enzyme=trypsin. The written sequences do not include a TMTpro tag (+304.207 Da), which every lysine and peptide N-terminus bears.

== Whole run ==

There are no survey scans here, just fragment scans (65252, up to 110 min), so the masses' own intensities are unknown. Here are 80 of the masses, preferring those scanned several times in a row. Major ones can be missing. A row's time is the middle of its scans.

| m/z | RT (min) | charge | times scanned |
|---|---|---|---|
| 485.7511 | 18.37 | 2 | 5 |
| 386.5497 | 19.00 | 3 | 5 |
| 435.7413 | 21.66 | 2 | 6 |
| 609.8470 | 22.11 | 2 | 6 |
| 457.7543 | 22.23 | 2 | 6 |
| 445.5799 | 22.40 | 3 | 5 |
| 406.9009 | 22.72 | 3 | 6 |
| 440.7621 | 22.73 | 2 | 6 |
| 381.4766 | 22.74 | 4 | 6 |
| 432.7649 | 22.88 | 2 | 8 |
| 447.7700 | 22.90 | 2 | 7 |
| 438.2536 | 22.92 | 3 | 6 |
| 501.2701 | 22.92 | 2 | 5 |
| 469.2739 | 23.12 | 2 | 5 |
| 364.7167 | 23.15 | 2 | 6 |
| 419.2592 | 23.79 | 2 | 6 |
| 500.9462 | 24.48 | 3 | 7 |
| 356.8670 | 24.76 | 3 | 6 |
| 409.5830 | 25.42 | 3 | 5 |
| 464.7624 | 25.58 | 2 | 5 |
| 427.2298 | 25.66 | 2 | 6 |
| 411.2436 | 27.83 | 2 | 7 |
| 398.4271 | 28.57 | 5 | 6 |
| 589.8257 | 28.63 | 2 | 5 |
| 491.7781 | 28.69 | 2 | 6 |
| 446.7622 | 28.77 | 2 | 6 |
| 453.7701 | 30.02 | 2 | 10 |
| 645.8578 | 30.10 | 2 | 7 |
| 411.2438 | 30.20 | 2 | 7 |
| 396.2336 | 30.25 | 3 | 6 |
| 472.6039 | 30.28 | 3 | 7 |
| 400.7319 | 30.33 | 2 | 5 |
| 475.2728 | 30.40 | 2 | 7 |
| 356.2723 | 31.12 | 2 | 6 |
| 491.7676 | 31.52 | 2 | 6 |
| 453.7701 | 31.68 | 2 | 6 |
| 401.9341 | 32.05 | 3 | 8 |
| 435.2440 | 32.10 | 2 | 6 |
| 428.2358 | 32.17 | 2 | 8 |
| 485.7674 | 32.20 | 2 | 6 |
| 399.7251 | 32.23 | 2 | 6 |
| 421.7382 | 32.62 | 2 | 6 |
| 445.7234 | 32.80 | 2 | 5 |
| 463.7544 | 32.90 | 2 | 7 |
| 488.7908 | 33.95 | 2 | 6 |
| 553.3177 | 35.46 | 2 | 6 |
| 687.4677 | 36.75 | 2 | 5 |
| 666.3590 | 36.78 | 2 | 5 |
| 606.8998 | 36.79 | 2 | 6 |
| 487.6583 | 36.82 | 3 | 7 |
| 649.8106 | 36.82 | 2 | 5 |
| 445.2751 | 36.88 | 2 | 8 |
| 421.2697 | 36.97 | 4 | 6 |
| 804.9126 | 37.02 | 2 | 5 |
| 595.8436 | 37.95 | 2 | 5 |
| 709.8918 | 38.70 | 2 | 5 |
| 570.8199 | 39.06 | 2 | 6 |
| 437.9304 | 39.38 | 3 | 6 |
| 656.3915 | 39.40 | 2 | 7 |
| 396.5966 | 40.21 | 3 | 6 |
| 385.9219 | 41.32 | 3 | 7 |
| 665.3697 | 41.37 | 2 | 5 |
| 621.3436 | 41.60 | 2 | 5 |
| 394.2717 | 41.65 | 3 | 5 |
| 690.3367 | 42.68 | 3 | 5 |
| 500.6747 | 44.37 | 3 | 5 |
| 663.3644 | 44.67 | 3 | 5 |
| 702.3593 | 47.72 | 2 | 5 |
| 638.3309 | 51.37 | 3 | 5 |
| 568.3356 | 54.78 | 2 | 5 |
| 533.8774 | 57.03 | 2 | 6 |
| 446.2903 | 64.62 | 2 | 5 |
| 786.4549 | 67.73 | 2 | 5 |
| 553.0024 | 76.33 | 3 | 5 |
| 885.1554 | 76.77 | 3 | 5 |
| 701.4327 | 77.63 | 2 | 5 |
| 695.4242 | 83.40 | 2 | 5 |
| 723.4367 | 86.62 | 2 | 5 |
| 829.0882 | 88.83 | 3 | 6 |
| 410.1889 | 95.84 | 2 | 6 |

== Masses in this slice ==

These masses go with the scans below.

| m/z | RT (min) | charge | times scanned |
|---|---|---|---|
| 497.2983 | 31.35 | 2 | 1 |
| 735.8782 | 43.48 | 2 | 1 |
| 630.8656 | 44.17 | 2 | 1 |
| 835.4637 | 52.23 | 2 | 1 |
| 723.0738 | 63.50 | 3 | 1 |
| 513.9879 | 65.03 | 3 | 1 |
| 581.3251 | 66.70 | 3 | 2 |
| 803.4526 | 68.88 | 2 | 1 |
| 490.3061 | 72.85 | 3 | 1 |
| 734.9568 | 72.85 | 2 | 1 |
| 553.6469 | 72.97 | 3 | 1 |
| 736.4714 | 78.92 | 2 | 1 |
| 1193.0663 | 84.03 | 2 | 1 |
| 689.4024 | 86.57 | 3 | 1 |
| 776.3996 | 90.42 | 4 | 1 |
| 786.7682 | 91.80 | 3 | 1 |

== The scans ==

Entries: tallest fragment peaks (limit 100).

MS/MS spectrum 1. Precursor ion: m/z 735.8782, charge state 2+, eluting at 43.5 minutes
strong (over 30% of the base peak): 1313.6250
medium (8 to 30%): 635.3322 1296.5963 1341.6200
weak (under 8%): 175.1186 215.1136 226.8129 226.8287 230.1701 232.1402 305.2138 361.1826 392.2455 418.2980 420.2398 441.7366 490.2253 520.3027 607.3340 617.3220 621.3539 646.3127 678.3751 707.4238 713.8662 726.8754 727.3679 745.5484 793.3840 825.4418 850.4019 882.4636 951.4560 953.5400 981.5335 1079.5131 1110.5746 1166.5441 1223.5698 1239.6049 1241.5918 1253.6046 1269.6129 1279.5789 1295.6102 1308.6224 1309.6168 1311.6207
Interpretation: SQTGFGVEQ(+0.98)GR - firm, 99%
Annotated peaks:
232.1402: y(2)
361.1826: y(3)
882.4636: b(6)
850.4019: y(8)
981.5335: b(7)
392.2455: b(1)
678.3751: b(4)
1110.5746: b(8)
1079.5131: y(10)
825.4418: b(5)
726.8754: precursor-18^2+
951.4560: y(9)
646.3127: y(6)
727.3679: precursor-17^2+
175.1186: y(1)
1239.6049: b(9)
621.3539: b(3)
520.3027: b(2)
953.5400: a(7)
793.3840: y(7)
490.2253: y(4)
215.1136: y(2)-17
305.2138: cleaved tag

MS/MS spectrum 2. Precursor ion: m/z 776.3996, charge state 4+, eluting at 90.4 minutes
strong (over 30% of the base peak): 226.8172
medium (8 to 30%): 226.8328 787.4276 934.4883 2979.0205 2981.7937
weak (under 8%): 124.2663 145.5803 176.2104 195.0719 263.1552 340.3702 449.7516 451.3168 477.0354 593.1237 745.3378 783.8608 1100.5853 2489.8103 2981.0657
Interpretation: unidentified

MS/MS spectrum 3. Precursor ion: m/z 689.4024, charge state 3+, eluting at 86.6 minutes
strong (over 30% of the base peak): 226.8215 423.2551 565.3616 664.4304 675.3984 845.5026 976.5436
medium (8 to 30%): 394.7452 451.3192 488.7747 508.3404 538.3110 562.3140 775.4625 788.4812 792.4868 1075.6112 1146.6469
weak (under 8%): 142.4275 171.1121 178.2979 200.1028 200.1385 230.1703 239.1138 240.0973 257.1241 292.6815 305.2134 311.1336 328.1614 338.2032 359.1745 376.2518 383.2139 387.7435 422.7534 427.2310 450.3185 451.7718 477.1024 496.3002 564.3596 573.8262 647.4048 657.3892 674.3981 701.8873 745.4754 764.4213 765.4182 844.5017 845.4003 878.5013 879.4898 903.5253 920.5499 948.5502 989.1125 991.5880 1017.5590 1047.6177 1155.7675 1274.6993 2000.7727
Interpretation: AGELIGMVAQQVGGK - firm, 99%
Annotated peaks:
565.3616: y(3)
845.5026: b(6)
675.3984: b(4)
976.5436: b(7)
664.4304: y(4)
788.4812: b(5)
508.3404: y(2)
1075.6112: b(8)
562.3140: b(3)
451.3192: y(1)
792.4868: y(5)
1146.6469: b(9)
775.4625: y(5)-17
991.5880: y(7)
948.5502: a(7)
328.1614: int AQQ
257.1241: int QQ
496.3002: y(7)^2+
200.1028: int AQ
376.2518: b(1)
647.4048: y(4)-17
1047.6177: a(8)
657.3892: b(4)-18
359.1745: int GMVA
920.5499: y(6)
903.5253: y(6)-17
171.1121: int IG
305.2134: cleaved tag
427.2310: int VAQQ
1274.6993: b(10)

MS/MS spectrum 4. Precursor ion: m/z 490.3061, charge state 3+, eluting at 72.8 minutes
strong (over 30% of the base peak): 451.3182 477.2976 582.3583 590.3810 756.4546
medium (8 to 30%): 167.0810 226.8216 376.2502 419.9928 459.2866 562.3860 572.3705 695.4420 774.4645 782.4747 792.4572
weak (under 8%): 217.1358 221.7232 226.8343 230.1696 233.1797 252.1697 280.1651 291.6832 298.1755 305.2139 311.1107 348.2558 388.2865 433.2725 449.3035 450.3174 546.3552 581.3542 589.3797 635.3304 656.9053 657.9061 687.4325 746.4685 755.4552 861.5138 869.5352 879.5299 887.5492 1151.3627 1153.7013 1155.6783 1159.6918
Interpretation: ATLPSLMK - firm, 99%
Annotated peaks:
590.3810: b(3)
451.3182: y(1)
582.3583: y(2)
477.2976: b(2)
756.4546: b(5)-18
774.4645: b(5)
376.2502: b(1)
782.4747: y(4)
459.2866: b(2)-18
562.3860: a(3)
695.4420: y(3)
572.3705: b(3)-18
280.1651: int LPS-18
305.2139: cleaved tag
298.1755: int LPS
449.3035: a(2)
887.5492: b(6)
348.2558: a(1)
879.5299: y(5)
746.4685: a(5)
291.6832: y(2)^2+
687.4325: b(4)
869.5352: b(6)-18
861.5138: y(5)-18

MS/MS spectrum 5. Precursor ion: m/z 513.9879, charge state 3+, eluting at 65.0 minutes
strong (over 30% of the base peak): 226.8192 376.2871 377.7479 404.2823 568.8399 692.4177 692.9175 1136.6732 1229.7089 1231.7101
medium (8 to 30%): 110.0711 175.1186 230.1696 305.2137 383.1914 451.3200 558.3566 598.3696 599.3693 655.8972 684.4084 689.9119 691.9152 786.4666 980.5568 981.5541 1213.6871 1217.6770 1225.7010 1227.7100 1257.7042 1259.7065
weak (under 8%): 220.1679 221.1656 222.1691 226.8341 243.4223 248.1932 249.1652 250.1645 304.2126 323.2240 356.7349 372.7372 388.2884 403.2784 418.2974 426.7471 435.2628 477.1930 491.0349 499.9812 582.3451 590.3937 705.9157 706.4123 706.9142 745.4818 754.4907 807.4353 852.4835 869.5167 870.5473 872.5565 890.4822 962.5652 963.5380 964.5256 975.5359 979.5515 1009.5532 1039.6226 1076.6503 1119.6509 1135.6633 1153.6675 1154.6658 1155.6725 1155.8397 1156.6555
Interpretation: VPGLDFKR - firm, 99%
Annotated peaks:
404.2823: b(1)
1136.6732: y(7)
568.8399: y(7)^2+
377.7479: y(3)^2+
376.2871: a(1)
305.2137: cleaved tag
175.1186: y(1)
786.4666: b(5)
558.3566: b(3)
383.1914: int PGLD
1119.6509: y(7)-17
590.3937: y(2)-17
754.4907: y(3)
304.2126: y(2)^2+
1039.6226: y(6)
435.2628: y(4)^2+
962.5652: int PGLDFK
426.7471: y(4)-17^2+
869.5167: y(4)
852.4835: y(4)-17

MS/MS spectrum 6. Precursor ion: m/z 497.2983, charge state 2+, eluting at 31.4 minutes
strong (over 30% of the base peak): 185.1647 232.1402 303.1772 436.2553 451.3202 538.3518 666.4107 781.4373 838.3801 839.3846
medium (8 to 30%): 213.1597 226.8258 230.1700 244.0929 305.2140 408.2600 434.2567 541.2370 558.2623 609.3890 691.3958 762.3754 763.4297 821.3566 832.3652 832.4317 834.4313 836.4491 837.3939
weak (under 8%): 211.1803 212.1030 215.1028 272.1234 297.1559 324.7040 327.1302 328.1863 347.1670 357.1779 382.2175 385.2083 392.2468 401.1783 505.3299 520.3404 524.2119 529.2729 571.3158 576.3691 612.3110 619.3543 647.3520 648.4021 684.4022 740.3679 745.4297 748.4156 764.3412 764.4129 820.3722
Interpretation: not identified

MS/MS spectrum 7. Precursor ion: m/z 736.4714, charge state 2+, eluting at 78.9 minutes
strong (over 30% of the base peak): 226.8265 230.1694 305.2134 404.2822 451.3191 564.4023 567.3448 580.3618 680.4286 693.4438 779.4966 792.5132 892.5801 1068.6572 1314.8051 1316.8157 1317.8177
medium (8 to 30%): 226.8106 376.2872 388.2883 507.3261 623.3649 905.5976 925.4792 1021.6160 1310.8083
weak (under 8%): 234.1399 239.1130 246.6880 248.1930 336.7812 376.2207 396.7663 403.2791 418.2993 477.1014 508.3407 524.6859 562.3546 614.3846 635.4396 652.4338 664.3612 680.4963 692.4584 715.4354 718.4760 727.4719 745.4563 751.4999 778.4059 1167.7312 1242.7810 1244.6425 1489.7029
Interpretation: VYLVIEK - firm, 99%
Annotated peaks:
451.3191: y(1)
404.2822: b(1)
680.4286: b(3)
779.4966: b(4)
567.3448: b(2)
580.3618: y(2)
693.4438: y(3)
792.5132: y(4)
892.5801: b(5)
1068.6572: y(6)
305.2134: cleaved tag
376.2872: a(1)
1021.6160: b(6)
905.5976: y(5)
652.4338: a(3)
751.4999: a(4)
727.4719: precursor-18^2+
562.3546: y(2)-18
376.2207: int YLV

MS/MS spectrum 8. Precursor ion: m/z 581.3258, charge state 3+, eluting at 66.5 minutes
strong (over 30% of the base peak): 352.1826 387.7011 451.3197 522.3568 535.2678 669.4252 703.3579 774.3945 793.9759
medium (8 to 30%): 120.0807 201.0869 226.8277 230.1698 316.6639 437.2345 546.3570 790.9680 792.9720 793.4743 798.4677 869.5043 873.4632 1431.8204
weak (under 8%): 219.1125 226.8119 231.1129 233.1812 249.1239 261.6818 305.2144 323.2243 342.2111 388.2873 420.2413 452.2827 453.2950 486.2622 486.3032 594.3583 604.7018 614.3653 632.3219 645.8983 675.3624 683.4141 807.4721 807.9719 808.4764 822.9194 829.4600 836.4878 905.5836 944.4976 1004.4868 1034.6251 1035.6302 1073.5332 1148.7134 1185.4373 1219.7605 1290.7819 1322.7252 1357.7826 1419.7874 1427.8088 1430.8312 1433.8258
Interpretation: DDPAAVAEFAK - firm, 99%
Annotated peaks:
774.3945: b(5)
522.3568: y(2)
451.3197: y(1)
535.2678: b(2)
703.3579: b(4)
669.4252: y(3)
120.0807: immonium F
873.4632: b(6)
798.4677: y(4)
201.0869: int AE
869.5043: y(5)
305.2144: cleaved tag
632.3219: b(3)
675.3624: a(4)
420.2413: b(1)
1073.5332: b(8)
944.4976: b(7)
261.6818: y(2)^2+
219.1125: int FA
1322.7252: y(10)

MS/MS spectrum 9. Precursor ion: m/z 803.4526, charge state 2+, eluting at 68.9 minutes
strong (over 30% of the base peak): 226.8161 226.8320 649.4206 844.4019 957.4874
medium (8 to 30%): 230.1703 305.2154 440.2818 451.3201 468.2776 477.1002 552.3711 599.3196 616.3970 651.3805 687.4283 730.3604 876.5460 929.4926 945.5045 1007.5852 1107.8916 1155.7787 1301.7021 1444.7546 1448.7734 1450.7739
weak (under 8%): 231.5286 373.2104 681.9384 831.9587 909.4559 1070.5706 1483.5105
Interpretation: YMMGGIPTK - firm, 99%
Annotated peaks:
649.4206: y(3)
957.4874: b(6)
844.4019: b(5)
468.2776: b(1)
451.3201: y(1)
929.4926: a(6)
305.2154: cleaved tag
599.3196: b(2)
730.3604: b(3)
1007.5852: y(7)
876.5460: y(6)
440.2818: a(1)
552.3711: y(2)

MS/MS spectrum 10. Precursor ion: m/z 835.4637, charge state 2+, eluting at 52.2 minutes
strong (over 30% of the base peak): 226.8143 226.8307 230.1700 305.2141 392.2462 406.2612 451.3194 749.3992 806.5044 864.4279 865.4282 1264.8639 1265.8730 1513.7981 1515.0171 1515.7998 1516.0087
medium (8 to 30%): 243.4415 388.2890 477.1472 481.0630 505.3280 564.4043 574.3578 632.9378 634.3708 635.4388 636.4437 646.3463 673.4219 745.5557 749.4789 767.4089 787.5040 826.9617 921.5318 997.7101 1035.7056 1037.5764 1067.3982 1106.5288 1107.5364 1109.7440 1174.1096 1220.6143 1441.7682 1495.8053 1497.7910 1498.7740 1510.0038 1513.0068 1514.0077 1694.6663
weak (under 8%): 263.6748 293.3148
Interpretation: SLEDN(+0.98)GNAIK - firm, 99%
Annotated peaks:
451.3194: y(1)
806.5044: y(5)
865.4282: b(5) isotope
864.4279: b(5)
749.3992: b(4)
305.2141: cleaved tag
392.2462: b(1)
921.5318: y(6)
564.4043: y(2)
1107.5364: b(8) isotope
634.3708: b(3)
1106.5288: b(8)
505.3280: b(2)
749.4789: y(4)
635.4388: y(3)

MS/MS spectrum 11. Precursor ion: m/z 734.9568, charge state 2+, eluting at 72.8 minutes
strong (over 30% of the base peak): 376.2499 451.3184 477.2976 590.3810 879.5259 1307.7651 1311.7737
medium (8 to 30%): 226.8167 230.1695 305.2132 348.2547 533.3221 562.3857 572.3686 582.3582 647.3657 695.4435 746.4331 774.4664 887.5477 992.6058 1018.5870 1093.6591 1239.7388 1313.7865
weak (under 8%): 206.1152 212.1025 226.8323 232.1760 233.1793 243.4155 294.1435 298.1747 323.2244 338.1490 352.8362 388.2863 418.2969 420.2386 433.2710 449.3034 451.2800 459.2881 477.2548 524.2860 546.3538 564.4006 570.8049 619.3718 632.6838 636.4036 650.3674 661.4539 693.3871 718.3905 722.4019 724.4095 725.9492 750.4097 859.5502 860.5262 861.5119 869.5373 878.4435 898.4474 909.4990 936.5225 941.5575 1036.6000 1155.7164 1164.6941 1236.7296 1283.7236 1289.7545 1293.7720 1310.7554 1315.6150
The same neutral mass as scan 4, in a different charge state and at about the same time. Recurring here: that scan's b(2), b(3), b(5), b(6), y(1), y(2), y(3) and y(5).
Interpretation: ATLPSLMK - firm, 98%
Annotated peaks:
879.5259: y(5)
590.3810: b(3)
477.2976: b(2)
451.3184: y(1)
376.2499: b(1)
562.3857: a(3)
305.2132: cleaved tag
582.3582: y(2)
1093.6591: y(7)
887.5477: b(6)
992.6058: y(6)
774.4664: b(5)
572.3686: b(3)-18
1018.5870: b(7)
695.4435: y(3)
348.2547: a(1)
725.9492: precursor-18^2+
861.5119: y(5)-18
869.5373: b(6)-18
859.5502: a(6)
459.2881: b(2)-18
449.3034: a(2)
298.1747: int LPS

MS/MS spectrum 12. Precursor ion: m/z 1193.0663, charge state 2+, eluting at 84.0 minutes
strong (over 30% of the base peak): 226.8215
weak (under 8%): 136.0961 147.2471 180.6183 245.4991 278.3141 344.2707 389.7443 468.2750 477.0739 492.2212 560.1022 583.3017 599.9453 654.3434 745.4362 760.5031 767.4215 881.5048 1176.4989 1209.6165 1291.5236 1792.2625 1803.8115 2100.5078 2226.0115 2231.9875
Interpretation: YDAILVDDFSQEEYMSR - good, 90%
Annotated peaks:
654.3434: b(3)
1291.5236: y(10)
583.3017: b(2)
1176.4989: y(9)
1209.6165: b(8)
767.4215: b(4)
468.2750: b(1)

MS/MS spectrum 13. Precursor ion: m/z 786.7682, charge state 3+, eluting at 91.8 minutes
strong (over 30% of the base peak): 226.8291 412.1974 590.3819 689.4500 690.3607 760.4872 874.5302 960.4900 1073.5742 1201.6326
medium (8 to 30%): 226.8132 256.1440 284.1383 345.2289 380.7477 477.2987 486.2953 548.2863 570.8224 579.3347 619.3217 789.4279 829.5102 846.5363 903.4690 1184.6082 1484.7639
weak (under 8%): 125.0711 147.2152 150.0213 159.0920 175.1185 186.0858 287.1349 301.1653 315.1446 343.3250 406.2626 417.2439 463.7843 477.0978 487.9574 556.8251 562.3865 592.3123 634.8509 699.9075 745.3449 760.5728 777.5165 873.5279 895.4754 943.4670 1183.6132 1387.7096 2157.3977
Interpretation: TALVANPWQLGNVAAMLER - firm, 99%
Annotated peaks:
874.5302: b(6)
960.4900: y(9)
590.3819: b(3)
689.4500: b(4)
760.4872: b(5)
1073.5742: y(10)
1201.6326: y(11)
690.3607: y(6)
412.1974: int PWQ
284.1383: int PW
477.2987: b(2)
256.1440: int PW-28
1184.6082: y(11)-17
903.4690: y(8)
1484.7639: y(13)
789.4279: y(7)
619.3217: y(5)
846.5363: a(6)
548.2863: y(4)
406.2626: b(1)
175.1185: y(1)
943.4670: y(9)-17
315.1446: int WQ
417.2439: y(3)
159.0920: immonium W
1387.7096: y(12)
287.1349: y(2)-17
592.3123: y(11)-18^2+
1183.6132: y(11)-18
562.3865: a(3)
186.0858: int AN

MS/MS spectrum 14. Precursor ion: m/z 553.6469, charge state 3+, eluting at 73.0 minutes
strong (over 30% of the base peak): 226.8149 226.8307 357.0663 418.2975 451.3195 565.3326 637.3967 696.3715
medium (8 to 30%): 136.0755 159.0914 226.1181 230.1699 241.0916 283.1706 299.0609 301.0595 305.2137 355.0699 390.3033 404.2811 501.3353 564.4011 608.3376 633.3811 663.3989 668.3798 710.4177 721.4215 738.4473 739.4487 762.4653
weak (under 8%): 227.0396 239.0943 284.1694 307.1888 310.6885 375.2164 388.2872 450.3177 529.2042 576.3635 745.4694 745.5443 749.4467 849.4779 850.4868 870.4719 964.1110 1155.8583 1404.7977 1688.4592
Interpretation: IM(+15.99)MPQTWK - firm, 99%
Annotated peaks:
451.3195: y(1)
418.2975: b(1)
565.3326: b(2)
637.3967: y(2)
696.3715: b(3)
721.4215: y(3)-17
305.2137: cleaved tag
501.3353: b(2)-64
738.4473: y(3)
226.1181: int PQ
159.0914: immonium W
668.3798: a(3)
390.3033: a(1)
850.4868: y(4)-17 isotope
849.4779: y(4)-17
310.6885: y(2)-17^2+

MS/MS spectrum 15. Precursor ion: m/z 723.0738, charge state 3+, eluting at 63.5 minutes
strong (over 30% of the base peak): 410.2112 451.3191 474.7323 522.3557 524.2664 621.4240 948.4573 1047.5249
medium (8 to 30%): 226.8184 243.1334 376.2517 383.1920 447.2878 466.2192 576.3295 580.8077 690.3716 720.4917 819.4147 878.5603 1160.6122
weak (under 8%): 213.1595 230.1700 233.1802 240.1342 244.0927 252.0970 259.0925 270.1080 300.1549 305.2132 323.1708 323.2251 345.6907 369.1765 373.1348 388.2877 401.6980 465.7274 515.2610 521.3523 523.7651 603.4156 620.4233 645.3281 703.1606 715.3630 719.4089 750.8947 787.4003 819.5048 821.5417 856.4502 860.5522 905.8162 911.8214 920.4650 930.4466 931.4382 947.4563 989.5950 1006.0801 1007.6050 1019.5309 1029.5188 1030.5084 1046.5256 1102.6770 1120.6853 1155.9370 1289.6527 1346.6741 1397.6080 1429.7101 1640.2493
Interpretation: AAENEEVIEGTVVAK - firm, 99%
Annotated peaks:
948.4573: b(6)
621.4240: y(3)
1047.5249: b(7)
522.3557: y(2)
451.3191: y(1)
819.4147: b(5)
690.3716: b(4)
576.3295: b(3)
1160.6122: b(8)
720.4917: y(4)
447.2878: b(2)
878.5603: y(6)
376.2517: b(1)
243.1334: int IE
1289.6527: b(9)
1007.6050: y(7)
821.5417: y(5)
305.2132: cleaved tag
1029.5188: b(7)-18
259.0925: int EE
989.5950: y(7)-18
860.5522: y(6)-18
1429.7101: b(11)-18
1019.5309: a(7)
373.1348: int ENE
920.4650: a(6)
931.4382: b(6)-17
300.1549: int IEG
244.0927: int EN
213.1595: int VI
930.4466: b(6)-18
603.4156: y(3)-18
1030.5084: b(7)-17
1102.6770: y(8)-18
1120.6853: y(8)
1346.6741: b(10)

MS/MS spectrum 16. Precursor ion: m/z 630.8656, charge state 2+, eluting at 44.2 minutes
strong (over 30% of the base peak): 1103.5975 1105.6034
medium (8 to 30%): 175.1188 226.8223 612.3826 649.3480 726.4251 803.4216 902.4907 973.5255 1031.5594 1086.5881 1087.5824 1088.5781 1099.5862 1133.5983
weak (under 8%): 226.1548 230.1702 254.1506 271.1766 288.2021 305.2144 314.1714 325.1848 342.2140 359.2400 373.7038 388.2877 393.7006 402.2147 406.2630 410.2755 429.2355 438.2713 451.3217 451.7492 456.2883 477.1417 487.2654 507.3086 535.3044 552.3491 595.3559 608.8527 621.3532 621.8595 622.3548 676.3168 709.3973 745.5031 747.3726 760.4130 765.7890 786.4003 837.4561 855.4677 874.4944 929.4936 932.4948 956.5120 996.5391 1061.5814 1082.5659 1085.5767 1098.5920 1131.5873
Interpretation: TENPGVALR - firm, 99%
Annotated peaks:
649.3480: b(3)
803.4216: b(5)
175.1188: y(1)
612.3826: y(6)
726.4251: y(7)
902.4907: b(6)
973.5255: b(7)
535.3044: b(2)
595.3559: y(6)-17
855.4677: y(8)
709.3973: y(7)-17
271.1766: y(2)-17
622.3548: precursor-17^2+
342.2140: y(3)-17
621.8595: precursor-18^2+
406.2630: b(1)
305.2144: cleaved tag
874.4944: a(6)
325.1848: int PGVA
359.2400: y(3)
438.2713: int PGVAL
621.3532: a(3)
507.3086: a(2)
288.2021: y(2)
254.1506: int PGV
837.4561: y(8)-18
786.4003: b(5)-17

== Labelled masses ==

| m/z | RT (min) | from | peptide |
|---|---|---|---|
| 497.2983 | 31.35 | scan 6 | unknown |
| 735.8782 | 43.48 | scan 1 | SQTGFGVEQ(+0.98)GR |
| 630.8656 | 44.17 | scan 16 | TENPGVALR |
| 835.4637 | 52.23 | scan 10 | SLEDN(+0.98)GNAIK |
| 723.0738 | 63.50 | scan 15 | AAENEEVIEGTVVAK |
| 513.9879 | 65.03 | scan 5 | VPGLDFKR |
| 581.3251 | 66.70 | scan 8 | DDPAAVAEFAK |
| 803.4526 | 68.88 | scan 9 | YMMGGIPTK |
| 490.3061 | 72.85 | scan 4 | ATLPSLMK |
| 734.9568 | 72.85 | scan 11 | ATLPSLMK |
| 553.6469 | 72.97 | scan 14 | IM(+15.99)MPQTWK |
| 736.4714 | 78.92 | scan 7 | VYLVIEK |
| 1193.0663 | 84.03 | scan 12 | YDAILVDDFSQEEYMSR |
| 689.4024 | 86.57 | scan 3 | AGELIGMVAQQVGGK |
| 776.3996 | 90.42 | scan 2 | unknown |
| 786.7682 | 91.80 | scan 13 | TALVANPWQLGNVAAMLER |